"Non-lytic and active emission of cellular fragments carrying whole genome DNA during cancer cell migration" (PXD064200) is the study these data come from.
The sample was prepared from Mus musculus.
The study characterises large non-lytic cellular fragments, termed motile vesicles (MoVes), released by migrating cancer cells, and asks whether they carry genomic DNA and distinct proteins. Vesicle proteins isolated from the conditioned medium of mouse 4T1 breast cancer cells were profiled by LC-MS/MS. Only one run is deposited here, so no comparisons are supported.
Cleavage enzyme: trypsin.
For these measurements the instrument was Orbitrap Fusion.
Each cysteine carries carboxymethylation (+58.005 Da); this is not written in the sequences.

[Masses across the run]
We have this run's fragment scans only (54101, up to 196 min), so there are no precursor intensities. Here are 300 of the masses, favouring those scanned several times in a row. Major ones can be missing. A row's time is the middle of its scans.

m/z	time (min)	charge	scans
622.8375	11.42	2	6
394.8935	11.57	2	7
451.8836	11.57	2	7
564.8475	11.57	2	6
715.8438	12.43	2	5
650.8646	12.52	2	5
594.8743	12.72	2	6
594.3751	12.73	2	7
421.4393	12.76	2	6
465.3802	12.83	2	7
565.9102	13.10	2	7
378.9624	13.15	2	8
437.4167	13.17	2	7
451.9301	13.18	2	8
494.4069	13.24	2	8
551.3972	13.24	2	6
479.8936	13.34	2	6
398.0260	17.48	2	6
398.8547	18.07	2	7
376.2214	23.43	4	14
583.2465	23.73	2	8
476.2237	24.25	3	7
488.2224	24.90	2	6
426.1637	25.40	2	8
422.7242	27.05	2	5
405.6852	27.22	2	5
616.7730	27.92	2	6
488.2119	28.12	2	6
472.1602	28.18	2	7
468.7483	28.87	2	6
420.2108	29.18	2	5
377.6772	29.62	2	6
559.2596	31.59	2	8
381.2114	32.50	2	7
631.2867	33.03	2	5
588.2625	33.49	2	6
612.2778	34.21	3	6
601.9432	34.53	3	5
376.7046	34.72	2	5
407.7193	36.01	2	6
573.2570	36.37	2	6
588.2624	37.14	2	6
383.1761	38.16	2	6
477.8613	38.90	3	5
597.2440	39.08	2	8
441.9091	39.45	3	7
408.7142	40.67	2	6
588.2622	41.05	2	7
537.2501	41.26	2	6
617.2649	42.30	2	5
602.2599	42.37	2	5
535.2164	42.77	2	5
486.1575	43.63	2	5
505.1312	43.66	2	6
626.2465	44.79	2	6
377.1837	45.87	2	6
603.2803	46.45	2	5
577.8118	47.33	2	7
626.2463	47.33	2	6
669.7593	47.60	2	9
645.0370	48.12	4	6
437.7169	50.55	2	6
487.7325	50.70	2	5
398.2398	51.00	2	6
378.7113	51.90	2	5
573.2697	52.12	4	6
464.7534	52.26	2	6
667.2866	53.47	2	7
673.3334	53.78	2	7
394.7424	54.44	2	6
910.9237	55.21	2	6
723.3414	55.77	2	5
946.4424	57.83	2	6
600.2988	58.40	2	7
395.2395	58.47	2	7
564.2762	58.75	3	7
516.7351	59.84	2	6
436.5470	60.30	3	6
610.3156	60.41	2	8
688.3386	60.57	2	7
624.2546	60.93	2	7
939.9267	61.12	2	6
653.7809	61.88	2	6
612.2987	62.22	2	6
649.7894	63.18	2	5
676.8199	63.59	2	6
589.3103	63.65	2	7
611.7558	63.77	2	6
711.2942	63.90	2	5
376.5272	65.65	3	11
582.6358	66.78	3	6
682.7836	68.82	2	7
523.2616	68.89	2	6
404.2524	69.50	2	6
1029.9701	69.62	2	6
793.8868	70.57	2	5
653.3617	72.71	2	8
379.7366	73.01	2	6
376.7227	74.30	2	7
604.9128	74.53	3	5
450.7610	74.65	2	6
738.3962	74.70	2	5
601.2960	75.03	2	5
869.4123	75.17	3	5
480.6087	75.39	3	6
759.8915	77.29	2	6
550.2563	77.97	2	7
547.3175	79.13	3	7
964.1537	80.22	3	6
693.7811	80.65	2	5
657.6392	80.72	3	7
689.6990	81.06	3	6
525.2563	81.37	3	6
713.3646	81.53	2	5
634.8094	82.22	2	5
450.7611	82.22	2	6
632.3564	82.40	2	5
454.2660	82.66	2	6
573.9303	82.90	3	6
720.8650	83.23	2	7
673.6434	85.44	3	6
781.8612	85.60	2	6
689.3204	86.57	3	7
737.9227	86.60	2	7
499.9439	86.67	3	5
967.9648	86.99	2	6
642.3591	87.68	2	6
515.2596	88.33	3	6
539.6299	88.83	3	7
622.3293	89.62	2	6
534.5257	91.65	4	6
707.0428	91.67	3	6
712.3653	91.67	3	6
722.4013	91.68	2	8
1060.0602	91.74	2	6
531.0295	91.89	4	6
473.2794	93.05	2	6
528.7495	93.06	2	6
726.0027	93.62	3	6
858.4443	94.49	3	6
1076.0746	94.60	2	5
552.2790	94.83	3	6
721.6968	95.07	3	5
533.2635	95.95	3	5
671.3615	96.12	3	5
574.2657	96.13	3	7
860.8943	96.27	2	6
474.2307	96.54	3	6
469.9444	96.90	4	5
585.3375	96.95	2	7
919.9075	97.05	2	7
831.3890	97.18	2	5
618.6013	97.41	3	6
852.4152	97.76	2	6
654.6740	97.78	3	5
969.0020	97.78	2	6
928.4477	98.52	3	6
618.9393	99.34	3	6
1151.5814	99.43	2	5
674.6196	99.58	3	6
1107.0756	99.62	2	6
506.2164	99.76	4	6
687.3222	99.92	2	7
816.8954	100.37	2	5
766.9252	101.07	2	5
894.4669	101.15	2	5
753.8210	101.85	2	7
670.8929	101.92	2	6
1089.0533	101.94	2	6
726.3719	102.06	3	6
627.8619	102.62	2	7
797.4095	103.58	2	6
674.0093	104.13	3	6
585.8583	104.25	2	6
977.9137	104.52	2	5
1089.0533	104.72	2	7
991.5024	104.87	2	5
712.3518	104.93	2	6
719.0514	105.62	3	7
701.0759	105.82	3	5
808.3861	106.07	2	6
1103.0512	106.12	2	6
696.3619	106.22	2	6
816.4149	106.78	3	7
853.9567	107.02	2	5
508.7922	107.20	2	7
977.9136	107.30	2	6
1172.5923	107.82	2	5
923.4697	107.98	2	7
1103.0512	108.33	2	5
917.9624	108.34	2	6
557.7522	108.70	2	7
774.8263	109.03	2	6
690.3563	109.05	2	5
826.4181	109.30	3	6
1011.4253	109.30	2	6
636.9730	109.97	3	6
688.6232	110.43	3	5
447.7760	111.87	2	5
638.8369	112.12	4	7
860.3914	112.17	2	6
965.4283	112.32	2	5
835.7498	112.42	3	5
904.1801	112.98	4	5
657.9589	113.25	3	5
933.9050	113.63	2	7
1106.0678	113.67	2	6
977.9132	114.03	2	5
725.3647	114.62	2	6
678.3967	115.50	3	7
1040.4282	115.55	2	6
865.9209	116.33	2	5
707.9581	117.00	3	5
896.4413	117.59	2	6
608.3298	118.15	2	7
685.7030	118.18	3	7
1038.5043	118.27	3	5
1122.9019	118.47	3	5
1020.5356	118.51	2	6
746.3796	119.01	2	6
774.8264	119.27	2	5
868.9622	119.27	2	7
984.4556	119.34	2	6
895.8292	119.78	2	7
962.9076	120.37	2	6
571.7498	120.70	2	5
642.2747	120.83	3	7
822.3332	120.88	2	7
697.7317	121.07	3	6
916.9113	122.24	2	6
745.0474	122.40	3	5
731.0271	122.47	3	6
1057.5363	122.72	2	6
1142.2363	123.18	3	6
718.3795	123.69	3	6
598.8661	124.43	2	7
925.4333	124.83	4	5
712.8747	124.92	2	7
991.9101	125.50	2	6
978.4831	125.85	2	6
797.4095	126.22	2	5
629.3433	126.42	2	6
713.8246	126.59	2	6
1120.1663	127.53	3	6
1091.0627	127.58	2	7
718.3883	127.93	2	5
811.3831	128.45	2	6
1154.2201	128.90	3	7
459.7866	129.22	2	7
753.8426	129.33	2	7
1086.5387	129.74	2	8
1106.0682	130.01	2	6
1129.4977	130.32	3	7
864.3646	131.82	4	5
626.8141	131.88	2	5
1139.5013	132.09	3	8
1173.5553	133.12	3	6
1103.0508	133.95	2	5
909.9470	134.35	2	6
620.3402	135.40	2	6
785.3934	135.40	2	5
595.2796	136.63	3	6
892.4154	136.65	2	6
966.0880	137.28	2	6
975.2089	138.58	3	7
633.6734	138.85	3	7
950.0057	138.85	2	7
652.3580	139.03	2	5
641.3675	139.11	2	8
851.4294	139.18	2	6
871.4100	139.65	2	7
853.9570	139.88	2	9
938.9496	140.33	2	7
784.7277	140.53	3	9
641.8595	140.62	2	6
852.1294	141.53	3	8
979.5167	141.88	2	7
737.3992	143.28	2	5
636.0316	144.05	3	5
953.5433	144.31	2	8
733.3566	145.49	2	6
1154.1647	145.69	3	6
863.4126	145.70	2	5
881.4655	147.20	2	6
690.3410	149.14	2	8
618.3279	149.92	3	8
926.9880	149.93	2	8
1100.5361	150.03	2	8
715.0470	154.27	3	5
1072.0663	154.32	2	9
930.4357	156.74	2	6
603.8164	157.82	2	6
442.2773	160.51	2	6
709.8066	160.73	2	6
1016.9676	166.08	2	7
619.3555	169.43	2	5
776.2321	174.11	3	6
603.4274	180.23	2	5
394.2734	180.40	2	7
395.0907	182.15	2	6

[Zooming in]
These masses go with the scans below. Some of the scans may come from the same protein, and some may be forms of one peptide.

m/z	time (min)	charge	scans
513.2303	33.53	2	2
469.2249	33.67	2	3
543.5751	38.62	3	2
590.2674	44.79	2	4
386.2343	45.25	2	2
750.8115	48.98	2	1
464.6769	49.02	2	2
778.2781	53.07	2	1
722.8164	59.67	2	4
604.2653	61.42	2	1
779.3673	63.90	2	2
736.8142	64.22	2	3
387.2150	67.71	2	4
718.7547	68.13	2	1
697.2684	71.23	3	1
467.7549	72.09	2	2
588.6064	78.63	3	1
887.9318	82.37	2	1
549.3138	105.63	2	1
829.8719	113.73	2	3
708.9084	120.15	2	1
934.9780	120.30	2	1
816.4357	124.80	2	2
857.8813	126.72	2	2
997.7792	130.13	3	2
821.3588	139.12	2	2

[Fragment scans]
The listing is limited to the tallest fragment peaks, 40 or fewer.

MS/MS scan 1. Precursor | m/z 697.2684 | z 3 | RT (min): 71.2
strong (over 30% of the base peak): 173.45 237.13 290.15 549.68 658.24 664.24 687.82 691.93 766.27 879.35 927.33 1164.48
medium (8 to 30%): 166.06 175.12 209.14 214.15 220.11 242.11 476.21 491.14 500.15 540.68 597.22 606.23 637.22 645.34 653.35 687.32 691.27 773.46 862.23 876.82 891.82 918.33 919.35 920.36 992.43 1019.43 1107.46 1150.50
Assigned peaks: 175.12 is y1 +R; 290.15 is y2 +D; 476.21 is y4 +AD; 637.22 is y5 +C; 766.27 is y6 +E; 879.35 is y7 +L; 992.43 is y8 +L; 1107.46 is y9 +D; 1164.48 is y10 +G; 876.82 is y14 2+; 927.33 is y15 2+ +T; 664.24 is y16 3+ +H; 237.13 is b2 +VH; 549.68 is b9 2+; 606.23 is b10 2+ +L; 918.33 is y15-H2O 2+; 540.68 is b9-H2O 2+; 597.22 is b10-H2O 2+; 891.82 is b15-H2O 2+; 209.14 is a2; 691.27 is parent-H2O 3+
Candidate sequences:
1) VHTECCHGDLLECADDR [99%]

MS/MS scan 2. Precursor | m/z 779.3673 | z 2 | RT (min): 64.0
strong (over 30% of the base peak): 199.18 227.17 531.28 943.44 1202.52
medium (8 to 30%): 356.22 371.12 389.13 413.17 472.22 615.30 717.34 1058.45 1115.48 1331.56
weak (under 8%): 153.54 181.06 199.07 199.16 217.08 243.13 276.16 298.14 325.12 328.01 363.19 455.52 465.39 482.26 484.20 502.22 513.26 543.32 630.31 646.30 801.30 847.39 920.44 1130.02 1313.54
Assigned peaks: 276.16 is y2 +EK; 363.19 is y3 +S; 531.28 is y5 +PA; 646.30 is y6 +D; 717.34 is y7 +A; 943.44 is y9 +PE; 472.22 is y9 2+; 1058.45 is y10 +D; 1115.48 is y11 +G; 1202.52 is y12 +S; 1331.56 is y13 +E; 227.17 is b2 +LL; 356.22 is b3 +E; 615.30 is b6 +SGD; 513.26 is y5-H2O; 1313.54 is y13-H2O; 482.26 is b5-H2O; 199.18 is a2; 199.07 is internal ES-H2O; 217.08 is internal ES; 243.13 is internal LE; 389.13 is internal ESGD; 413.17 is internal DPEA
Candidate sequences:
1) LLESGDPEADPASEK [99%]

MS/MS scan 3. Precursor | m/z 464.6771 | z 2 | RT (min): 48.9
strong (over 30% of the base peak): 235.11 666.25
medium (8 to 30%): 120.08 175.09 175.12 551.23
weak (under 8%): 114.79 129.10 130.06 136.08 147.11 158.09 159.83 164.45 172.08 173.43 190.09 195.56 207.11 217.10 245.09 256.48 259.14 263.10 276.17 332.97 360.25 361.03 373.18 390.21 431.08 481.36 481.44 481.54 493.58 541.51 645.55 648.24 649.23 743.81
Assigned peaks: 175.12 is y1 +R; 276.17 is y2 +T; 390.21 is y3 +N; 551.23 is y4 +C; 666.25 is y5 +D; 263.10 is b2 +DF; 158.09 is y1-NH3; 259.14 is y2-NH3; 373.18 is y3-NH3; 648.24 is y5-H2O; 649.23 is y5-NH3; 245.09 is b2-H2O; 235.11 is a2; 120.08 is imm. F
Candidate sequences:
1) DFDCNTR [99%]

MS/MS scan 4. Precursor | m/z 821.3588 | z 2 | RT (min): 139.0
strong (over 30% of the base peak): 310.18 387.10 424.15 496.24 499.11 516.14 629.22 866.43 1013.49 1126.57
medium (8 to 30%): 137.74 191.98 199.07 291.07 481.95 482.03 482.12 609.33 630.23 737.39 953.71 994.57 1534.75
Assigned peaks: 310.18 is y2 +YK; 496.24 is y4 +GE; 609.33 is y5 +L; 737.39 is y6 +Q; 866.43 is y7 +E; 1013.49 is y8 +F; 1126.57 is y9 +L; 387.10 is b3 +(-17.03)-QNC; 516.14 is b4 +E; 629.22 is b5 +L; 499.11 is b4-NH3; 291.07 is internal CE
Candidate sequences:
1) (-17.03)-QNCELFEQLGEYK [99%]

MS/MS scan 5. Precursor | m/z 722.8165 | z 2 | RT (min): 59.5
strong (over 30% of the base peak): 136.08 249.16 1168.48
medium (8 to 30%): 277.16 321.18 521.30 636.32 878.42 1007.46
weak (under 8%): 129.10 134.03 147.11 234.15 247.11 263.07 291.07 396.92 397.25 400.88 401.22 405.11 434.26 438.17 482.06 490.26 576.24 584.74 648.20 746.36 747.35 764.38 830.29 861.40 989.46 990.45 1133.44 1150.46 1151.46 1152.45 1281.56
Assigned peaks: 147.11 is y1 +K; 234.15 is y2 +S; 321.18 is y3 +S; 434.26 is y4 +I; 521.30 is y5 +S; 636.32 is y6 +D; 764.38 is y7 +Q; 878.42 is y8 +N; 1007.46 is y9 +E; 1168.48 is y10 +C; 584.74 is y10 2+; 1281.56 is y11 +I; 277.16 is b2 +YI; 438.17 is b3 +C; 129.10 is y1-H2O; 746.36 is y7-H2O; 747.35 is y7-NH3; 861.40 is y8-NH3; 989.46 is y9-H2O; 1150.46 is y10-H2O; 1151.46 is y10-NH3; 249.16 is a2; 263.07 is internal CE-CO; 291.07 is internal CE; 405.11 is internal CEN; 136.08 is imm. Y
Candidate sequences:
1) YICENQDSISSK [99%]

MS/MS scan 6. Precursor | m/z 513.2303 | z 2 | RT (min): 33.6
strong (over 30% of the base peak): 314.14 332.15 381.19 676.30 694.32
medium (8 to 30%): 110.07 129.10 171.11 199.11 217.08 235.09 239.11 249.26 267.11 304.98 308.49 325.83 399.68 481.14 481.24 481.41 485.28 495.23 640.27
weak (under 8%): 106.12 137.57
Assigned peaks: 235.09 is y2 +TD; 332.15 is y3 +P; 239.11 is b2 +HT; 381.19 is b4 +AA; 694.32 is b7 +PTD; 217.08 is y2-H2O; 314.14 is y3-H2O; 676.30 is b7-H2O; 171.11 is internal PT-CO; 199.11 is internal PT; 110.07 is imm. H
Candidate sequences:
1) HTAAPTDPTD [80%]

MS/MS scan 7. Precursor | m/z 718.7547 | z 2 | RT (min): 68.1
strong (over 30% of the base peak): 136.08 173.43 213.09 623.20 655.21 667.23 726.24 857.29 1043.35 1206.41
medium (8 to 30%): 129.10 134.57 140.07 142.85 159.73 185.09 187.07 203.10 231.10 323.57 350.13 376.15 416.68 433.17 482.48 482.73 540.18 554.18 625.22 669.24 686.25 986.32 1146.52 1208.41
Assigned peaks: 540.18 is y4; 655.21 is y5 +D; 726.24 is y6 +A; 857.29 is y7 +M; 986.32 is y8 +E; 1043.35 is y9 +G; 1206.41 is y10 +Y; 231.10 is b2 +ET; 129.10 is y1-H2O; 213.09 is b2-H2O; 376.15 is b3-H2O; 433.17 is b4-H2O; 203.10 is a2; 187.07 is internal GE; 350.13 is internal YGE; 136.08 is imm. Y
Candidate sequences:
1) ETYGEMADCCAK [99%]

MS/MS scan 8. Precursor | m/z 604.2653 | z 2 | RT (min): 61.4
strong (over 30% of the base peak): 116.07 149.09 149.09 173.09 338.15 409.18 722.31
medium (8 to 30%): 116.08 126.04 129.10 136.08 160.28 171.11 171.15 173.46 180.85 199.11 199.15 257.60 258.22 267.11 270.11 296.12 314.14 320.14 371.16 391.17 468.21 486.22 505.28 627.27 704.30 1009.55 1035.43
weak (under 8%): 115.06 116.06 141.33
Assigned peaks: 116.07 is y1 +P; 173.09 is y2 +G; 486.22 is y5 +PTD; 267.11 is b2 +(+27.99)-HT; 338.15 is b3 +A; 409.18 is b4 +A; 722.31 is b7 +PTD; 1035.43 is b10 +PTD; 270.11 is y3-H2O; 371.16 is y4-H2O; 468.21 is y5-H2O; 320.14 is b3-H2O; 391.17 is b4-H2O; 704.30 is b7-H2O; 171.11 is internal PT-CO; 199.11 is internal PT; 296.12 is internal PTD-H2O; 314.14 is internal PTD
Candidate sequences:
1) (+27.99)-HTAAPTDPTDGP [80%]
2) HT(+27.99)AAPTDPTDGP [10%]
Same sequence; the site is what is uncertain.

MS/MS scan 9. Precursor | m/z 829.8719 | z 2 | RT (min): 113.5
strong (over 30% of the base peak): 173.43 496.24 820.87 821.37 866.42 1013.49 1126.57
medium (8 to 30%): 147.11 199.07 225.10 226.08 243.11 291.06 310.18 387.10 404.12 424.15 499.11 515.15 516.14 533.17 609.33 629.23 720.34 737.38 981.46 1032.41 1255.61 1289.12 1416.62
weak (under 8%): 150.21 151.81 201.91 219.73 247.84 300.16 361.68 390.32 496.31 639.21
Against scan 4, the neutral mass is about 17.03 Da heavier. Shared peaks include that scan's y2, y4, y5, y6, y7, y8 and y9. Moved by the same mass: that scan's b3 to 404.12, b4 to 533.17.
Assigned peaks: 147.11 is y1 +K; 310.18 is y2 +Y; 496.24 is y4 +GE; 609.33 is y5 +L; 737.38 is y6 +Q; 866.42 is y7 +E; 1013.49 is y8 +F; 1126.57 is y9 +L; 1255.61 is y10 +E; 1416.62 is y11 +C; 243.11 is b2 +QN; 404.12 is b3 +C; 533.17 is b4 +E; 720.34 is y6-NH3; 225.10 is b2-H2O; 226.08 is b2-NH3; 387.10 is b3-NH3; 515.15 is b4-H2O; 516.14 is b4-NH3; 629.23 is b5-NH3; 1032.41 is b8-H2O; 820.87 is parent-H2O 2+; 821.37 is parent-NH3 2+; 291.06 is internal CE; 300.16 is internal LGE
Candidate sequences:
1) QNCELFEQLGEYK [99%]

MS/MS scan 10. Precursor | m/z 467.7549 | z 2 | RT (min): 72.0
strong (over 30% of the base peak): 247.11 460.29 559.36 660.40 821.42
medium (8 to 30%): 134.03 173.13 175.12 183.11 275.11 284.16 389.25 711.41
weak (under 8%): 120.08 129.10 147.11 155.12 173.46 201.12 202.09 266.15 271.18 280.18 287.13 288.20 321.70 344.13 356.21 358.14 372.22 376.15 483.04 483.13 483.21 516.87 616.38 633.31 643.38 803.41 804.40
Assigned peaks: 175.12 is y1 +R; 288.20 is y2 +L; 389.25 is y3 +T; 460.29 is y4 +A; 559.36 is y5 +V; 280.18 is y5 2+; 660.40 is y6 +T; 821.42 is y7 +C; 275.11 is b2 +LC; 376.15 is b3 +T; 271.18 is y2-NH3; 372.22 is y3-NH3; 643.38 is y6-NH3; 321.70 is y6-H2O 2+; 803.41 is y7-H2O; 804.40 is y7-NH3; 358.14 is b3-H2O; 247.11 is a2; 173.13 is internal TV-CO; 183.11 is internal TV-H2O; 201.12 is internal TV
Candidate sequences:
1) LCTVATLR [99%]

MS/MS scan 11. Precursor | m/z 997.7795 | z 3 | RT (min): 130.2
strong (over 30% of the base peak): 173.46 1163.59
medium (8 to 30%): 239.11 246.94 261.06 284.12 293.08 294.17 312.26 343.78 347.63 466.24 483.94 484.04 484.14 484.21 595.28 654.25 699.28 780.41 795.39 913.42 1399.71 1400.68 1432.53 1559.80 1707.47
Assigned peaks: 795.39 is y7; 1163.59 is y11; 1559.80 is y15; 780.41 is y15 2+; 699.28 is b6; 1432.53 is b12; 284.12 is internal PAD
Candidate sequences:
1) SHCIAEVENDEM(+15.99)PADLPSLAADFVESK [60%]

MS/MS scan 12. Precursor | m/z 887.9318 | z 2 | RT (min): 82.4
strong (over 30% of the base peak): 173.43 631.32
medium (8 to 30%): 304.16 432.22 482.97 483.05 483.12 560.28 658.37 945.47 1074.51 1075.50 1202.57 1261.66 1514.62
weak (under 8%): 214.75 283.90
Assigned peaks: nothing assigned
Candidate sequences: no reliable match

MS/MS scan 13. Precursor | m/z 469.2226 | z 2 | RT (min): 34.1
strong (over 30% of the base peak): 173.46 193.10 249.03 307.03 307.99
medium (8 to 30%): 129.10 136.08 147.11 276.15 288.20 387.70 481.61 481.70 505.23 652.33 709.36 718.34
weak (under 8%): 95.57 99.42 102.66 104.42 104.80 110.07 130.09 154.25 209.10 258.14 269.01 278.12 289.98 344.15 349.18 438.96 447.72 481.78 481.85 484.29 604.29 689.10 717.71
Assigned peaks: nothing assigned
Candidate sequences: no peptide assigned

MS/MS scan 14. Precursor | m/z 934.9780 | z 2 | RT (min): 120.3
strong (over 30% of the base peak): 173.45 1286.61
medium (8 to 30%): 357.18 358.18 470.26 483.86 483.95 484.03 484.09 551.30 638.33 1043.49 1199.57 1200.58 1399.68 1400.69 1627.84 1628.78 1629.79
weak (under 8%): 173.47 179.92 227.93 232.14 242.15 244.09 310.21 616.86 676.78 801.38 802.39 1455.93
Assigned peaks: 232.14 is y2 +GR; 551.30 is y5 +TAF; 638.33 is y6 +S; 801.38 is y7 +Y; 1043.49 is y9 +NQ; 1199.57 is y11 +GV; 1286.61 is y12 +S; 1399.68 is y13 +L; 242.15 is b2 +LQ; 357.18 is b3 +D; 470.26 is b4 +L; 1200.58 is y11 M+1; 1400.69 is y13 M+1
Candidate sequences:
1) LQDLLSGVNQYSTAFGR [99%]

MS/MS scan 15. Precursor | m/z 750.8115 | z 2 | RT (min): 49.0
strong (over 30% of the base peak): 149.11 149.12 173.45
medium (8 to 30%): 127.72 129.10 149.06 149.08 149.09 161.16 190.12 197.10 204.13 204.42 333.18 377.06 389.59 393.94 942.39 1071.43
Assigned peaks: 204.13 is y2 +GK; 333.18 is y3 +E; 942.39 is y8; 1071.43 is y9 +E; 129.10 is y1-H2O
Candidate sequences:
1) ADDKETCFAEEGK [90%]

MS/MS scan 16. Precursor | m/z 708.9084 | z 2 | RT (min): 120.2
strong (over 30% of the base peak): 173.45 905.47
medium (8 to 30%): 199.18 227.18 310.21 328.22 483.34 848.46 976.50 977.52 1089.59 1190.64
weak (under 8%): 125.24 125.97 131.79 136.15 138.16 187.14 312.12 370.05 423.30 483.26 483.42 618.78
Assigned peaks: 976.50 is y9; 1089.59 is y10 +L; 1190.64 is y11 +T; 227.18 is b2 +II; 328.22 is b3 +T; 310.21 is b3-H2O; 423.30 is b4-H2O; 199.18 is a2
Candidate sequences:
1) IITLT(+27.99)GPTNAIFK [20%]
2) IITLTGPT(+27.99)NAIFK [15%]
Same sequence; the site is what is uncertain.

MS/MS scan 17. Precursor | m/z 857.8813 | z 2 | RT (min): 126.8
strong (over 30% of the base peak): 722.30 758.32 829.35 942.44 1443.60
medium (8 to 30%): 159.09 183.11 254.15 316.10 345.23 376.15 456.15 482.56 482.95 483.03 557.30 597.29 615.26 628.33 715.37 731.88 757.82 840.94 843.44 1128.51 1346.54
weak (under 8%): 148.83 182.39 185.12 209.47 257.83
Assigned peaks: 758.32 is y6; 829.35 is y7 +A; 942.44 is y8 +L; 1128.51 is y9 +W; 1346.54 is y11 +GC; 1443.60 is y12 +P; 722.30 is y12 2+; 757.82 is y13 2+ +A; 183.11 is b2-H2O; 254.15 is b3-H2O; 316.10 is internal PGC; 615.26 is internal PGCWL; 159.09 is imm. W
Candidate sequences:
1) LSAPGCWLACTSFSR [99%]

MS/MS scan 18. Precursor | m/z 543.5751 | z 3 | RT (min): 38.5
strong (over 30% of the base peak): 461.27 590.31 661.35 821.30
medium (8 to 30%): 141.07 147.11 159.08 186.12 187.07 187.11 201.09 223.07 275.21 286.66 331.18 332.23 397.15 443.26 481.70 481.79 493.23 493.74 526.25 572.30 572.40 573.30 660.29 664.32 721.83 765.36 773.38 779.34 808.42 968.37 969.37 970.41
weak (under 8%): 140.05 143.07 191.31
Assigned peaks: 147.11 is y1 +K; 275.21 is y2 +K; 332.23 is y3 +G; 461.27 is y4 +E; 590.31 is y5 +E; 661.35 is y6 +A; 331.18 is y6 2+; 808.42 is y7 +F; 664.32 is y11 2+; 721.83 is y12 2+ +D; 779.34 is y13 2+ +D; 187.07 is b2 +AD; 660.29 is b6; 821.30 is b7 +C; 968.37 is b8 +F; 443.26 is y4-H2O; 572.30 is y5-H2O; 573.30 is y5-NH3; 286.66 is y5-H2O 2+; 159.08 is a2; 186.12 is internal GK; 201.09 is internal AE
Candidate sequences:
1) ADDKETCFAEEGKK [99%]

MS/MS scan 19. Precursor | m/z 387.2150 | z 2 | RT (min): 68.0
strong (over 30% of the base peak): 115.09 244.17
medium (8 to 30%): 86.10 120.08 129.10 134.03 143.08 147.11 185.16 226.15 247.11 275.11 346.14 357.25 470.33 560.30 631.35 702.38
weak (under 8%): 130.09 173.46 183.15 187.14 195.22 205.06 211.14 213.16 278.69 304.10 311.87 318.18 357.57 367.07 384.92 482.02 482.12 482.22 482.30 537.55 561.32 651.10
Assigned peaks: 147.11 is y1 +K; 244.17 is y2 +P; 357.25 is y3 +L; 470.33 is y4 +L; 631.35 is y5 +C; 702.38 is y6 +A; 143.08 is b2 +AA; 304.10 is b3 +C; 129.10 is y1-H2O; 130.09 is y1-NH3; 226.15 is y2-H2O; 115.09 is a2; 183.15 is internal LP-CO; 211.14 is internal LP; 247.11 is internal CL-CO; 275.11 is internal CL; 346.14 is internal ACL; 86.10 is imm. L/I
Candidate sequences:
1) AACLLPK [99%]

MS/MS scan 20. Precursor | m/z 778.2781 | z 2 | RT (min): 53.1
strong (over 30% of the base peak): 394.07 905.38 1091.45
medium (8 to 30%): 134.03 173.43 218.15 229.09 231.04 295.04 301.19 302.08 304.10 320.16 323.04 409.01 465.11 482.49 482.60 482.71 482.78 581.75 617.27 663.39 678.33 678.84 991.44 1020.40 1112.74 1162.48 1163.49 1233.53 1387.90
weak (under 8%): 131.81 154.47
Assigned peaks: 218.15 is y2 +AK; 905.38 is y7; 1020.40 is y8 +D; 1091.45 is y9 +A; 1162.48 is y10 +A; 581.75 is y10 2+; 1233.53 is y11 +A; 617.27 is y11 2+; 323.04 is b2 +CC; 394.07 is b3 +A; 465.11 is b4 +A; 134.03 is a1; 295.04 is a2; 304.10 is internal CAA
Candidate sequences:
1) CCAAADPHECYAK [99%]

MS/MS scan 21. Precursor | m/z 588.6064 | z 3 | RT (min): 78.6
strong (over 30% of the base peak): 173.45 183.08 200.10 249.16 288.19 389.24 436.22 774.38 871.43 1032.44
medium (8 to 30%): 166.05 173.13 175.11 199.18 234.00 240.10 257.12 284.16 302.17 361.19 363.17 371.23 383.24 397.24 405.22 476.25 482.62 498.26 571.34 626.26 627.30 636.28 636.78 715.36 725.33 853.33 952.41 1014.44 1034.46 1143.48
Assigned peaks: 383.24 is y3 +HVK; 498.26 is y4 +D; 774.38 is y6 +FE; 871.43 is y7 +P; 436.22 is y7 2+; 1032.44 is y8 +C; 200.10 is b2 +AQ; 363.17 is b3 +Y; 476.25 is b4 +L; 1014.44 is y8-H2O; 1143.48 is y9-NH3; 636.28 is y10-NH3 2+; 183.08 is b2-NH3; 257.12 is internal QQ; 405.22 is internal QYL; 725.33 is internal PFEDHV; 636.78 is y10-NH3 2+ M+1
Candidate sequences:
1) AQYLQQCPFEDHVK [99%]

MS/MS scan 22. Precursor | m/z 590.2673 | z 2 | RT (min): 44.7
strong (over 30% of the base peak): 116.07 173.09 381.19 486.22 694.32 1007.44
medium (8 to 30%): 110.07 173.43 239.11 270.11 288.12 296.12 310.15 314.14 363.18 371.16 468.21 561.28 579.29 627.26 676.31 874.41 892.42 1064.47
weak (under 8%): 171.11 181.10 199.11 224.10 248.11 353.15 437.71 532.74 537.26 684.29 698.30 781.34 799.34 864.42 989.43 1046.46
Assigned peaks: 116.07 is y1 +P; 173.09 is y2 +G; 288.12 is y3 +D; 486.22 is y5 +PT; 799.34 is y8 +PTD; 239.11 is b2 +HT; 310.15 is b3 +A; 381.19 is b4 +A; 579.29 is b6 +PT; 694.32 is b7 +D; 892.42 is b9 +PT; 1007.44 is b10 +D; 1064.47 is b11 +G; 532.74 is b11 2+; 270.11 is y3-H2O; 371.16 is y4-H2O; 468.21 is y5-H2O; 684.29 is y7-H2O; 781.34 is y8-H2O; 363.18 is b4-H2O; 561.28 is b6-H2O; 676.31 is b7-H2O; 874.41 is b9-H2O; 437.71 is b9-H2O 2+; 989.43 is b10-H2O; 1046.46 is b11-H2O; 864.42 is a9; 171.11 is internal PT-CO; 181.10 is internal PT-H2O; 199.11 is internal PT; 296.12 is internal PTD-H2O; 314.14 is internal PTD; 627.26 is internal PTDPTD; 110.07 is imm. H
Candidate sequences:
1) HTAAPTDPTDGP [99%]

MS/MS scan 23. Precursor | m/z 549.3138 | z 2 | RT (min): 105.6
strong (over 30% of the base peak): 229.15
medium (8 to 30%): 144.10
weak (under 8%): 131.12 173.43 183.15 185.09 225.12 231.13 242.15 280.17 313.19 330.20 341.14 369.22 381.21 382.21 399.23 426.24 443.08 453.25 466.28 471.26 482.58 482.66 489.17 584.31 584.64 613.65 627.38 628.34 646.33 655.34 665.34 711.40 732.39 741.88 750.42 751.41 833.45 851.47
Assigned peaks: 229.15 is y2 +PI; 330.20 is y3 +T; 627.38 is y6 +PSL; 242.15 is b2 +LQ; 313.19 is b3 +A; 471.26 is b5 +SA; 655.34 is b7 +PS; 225.12 is b2-NH3; 382.21 is b4-H2O; 453.25 is b5-H2O; 750.42 is b8-H2O; 851.47 is b9-H2O; 185.09 is internal PS; 399.23 is internal PSLT
Candidate sequences:
1) LQASAPSLTPI [99%]

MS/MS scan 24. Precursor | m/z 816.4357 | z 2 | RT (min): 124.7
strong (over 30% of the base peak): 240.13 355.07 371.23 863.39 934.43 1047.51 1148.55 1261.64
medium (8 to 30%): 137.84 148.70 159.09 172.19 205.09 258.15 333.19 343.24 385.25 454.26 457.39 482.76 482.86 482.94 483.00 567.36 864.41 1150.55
Assigned peaks: 333.19 is y2 +WK; 1047.51 is y9; 1148.55 is y10 +T; 1261.64 is y11 +L; 258.15 is b3 +VSA; 371.23 is b4 +L; 240.13 is b3-H2O; 567.36 is b6-H2O; 343.24 is a4; 385.25 is internal SALL; 159.09 is imm. W
Candidate sequences:
1) VSALLTPAEQTSTWK [90%]

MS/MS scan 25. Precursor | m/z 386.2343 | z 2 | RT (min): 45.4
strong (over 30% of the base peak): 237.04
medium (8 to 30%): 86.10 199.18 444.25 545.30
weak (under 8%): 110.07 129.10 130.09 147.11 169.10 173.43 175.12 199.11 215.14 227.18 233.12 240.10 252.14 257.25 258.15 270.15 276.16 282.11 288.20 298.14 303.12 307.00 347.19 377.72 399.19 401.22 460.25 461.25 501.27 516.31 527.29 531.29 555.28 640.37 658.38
Assigned peaks: 147.11 is y1 +K; 276.16 is y2 +E; 347.19 is y3 +A; 444.25 is y4 +P; 545.30 is y5 +T; 658.38 is y6 +L; 227.18 is b2 +LL; 129.10 is y1-H2O; 130.09 is y1-NH3; 258.15 is y2-H2O; 527.29 is y5-H2O; 640.37 is y6-H2O; 199.18 is a2; 252.14 is internal TPA-H2O; 270.15 is internal TPA; 298.14 is internal PAE; 399.19 is internal TPAE; 86.10 is imm. L/I
Candidate sequences:
1) LLTPAEK [99%]

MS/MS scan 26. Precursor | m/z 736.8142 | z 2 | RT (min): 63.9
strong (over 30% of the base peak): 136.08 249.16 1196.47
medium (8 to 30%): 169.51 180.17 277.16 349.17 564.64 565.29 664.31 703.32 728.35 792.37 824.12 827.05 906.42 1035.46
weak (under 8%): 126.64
Assigned peaks: 349.17 is y3 +S(+27.99)SK; 664.31 is y6 +DSI; 792.37 is y7 +Q; 906.42 is y8 +N; 1035.46 is y9 +E; 1196.47 is y10 +C; 277.16 is b2 +YI; 249.16 is a2; 136.08 is imm. Y
Candidate sequences:
1) YICENQDSIS(+27.99)SK [45%]
2) YICENQDSISS(+27.99)K [45%]
Same sequence; the site is what is uncertain.

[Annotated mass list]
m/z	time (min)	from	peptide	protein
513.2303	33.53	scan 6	HTAAPTDPTD (uncertain)	Plp2, if the peptide is right
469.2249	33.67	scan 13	unassigned	-
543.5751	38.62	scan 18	ADDKETCFAEEGKK	ALB of Homo sapiens, a contaminant
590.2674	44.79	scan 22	HTAAPTDPTDGP	Plp2
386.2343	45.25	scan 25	LLTPAEK	Brox
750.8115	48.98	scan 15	ADDKETCFAEEGK	ALB of Homo sapiens, a contaminant
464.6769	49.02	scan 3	DFDCNTR	Gjb3 (or a close relative)
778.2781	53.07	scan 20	CCAAADPHECYAK	ALB of Homo sapiens, a contaminant
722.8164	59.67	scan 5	YICENQDSISSK	ALB of Homo sapiens, a contaminant
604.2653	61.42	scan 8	(+27.99)-HTAAPTDPTDGP (site uncertain)	Plp2
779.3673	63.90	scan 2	LLESGDPEADPASEK	Gjb3
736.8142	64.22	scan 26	YICENQDSIS(+27.99)SK (site uncertain)	ALB of Homo sapiens, a contaminant
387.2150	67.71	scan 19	AACLLPK	ALB of Homo sapiens, a contaminant
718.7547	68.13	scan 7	ETYGEMADCCAK	ALB of Homo sapiens, a contaminant
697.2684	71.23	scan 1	VHTECCHGDLLECADDR	ALB of Homo sapiens, a contaminant
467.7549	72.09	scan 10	LCTVATLR	ALB of Homo sapiens, a contaminant
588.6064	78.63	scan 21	AQYLQQCPFEDHVK	ALB of Homo sapiens, a contaminant
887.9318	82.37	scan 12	unassigned	-
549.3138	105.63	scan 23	LQASAPSLTPI	Gjb3
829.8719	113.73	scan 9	QNCELFEQLGEYK	ALB of Homo sapiens, a contaminant
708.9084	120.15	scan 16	IITLT(+27.99)GPTNAIFK (only a guess)	Pcbp1, if the peptide is right
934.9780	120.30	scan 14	LQDLLSGVNQYSTAFGR	Gjb3
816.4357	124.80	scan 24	VSALLTPAEQTSTWK	Apob
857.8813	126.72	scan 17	LSAPGCWLACTSFSR	Plp2
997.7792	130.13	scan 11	SHCIAEVENDEM(+15.99)PADLPSLAADFVESK (uncertain)	ALB of Homo sapiens, a contaminant, if the peptide is right
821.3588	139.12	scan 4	(-17.03)-QNCELFEQLGEYK	ALB of Homo sapiens, a contaminant

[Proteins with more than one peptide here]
- Scans 1, 4, 5, 7, 9, 10, 15, 18, 19, 20, 21 and 26: 10 peptides of Albumin (ALB, P02768, Homo sapiens), a common contaminant. These scans cover residues 52-65, 98-117, 199-205, 265-281, 287-298, 384-396, 414-426 and 585-598 of its 609 residues. Scan 11 may belong here too.
- Scans 2, 3, 14 and 23: 4 peptides of Gap junction beta-3 protein (Gjb3, P28231). These scans cover residues 6-22, 50-56 and 245-270 of its 270 residues. 1 of the peptides could also come from a close relative.
- Scans 8, 17 and 22: 2 peptides of Proteolipid protein 2 (Plp2, Q9R1Q7). These scans cover residues 7-21 and 141-152 of its 152 residues. Scan 6 may belong here too.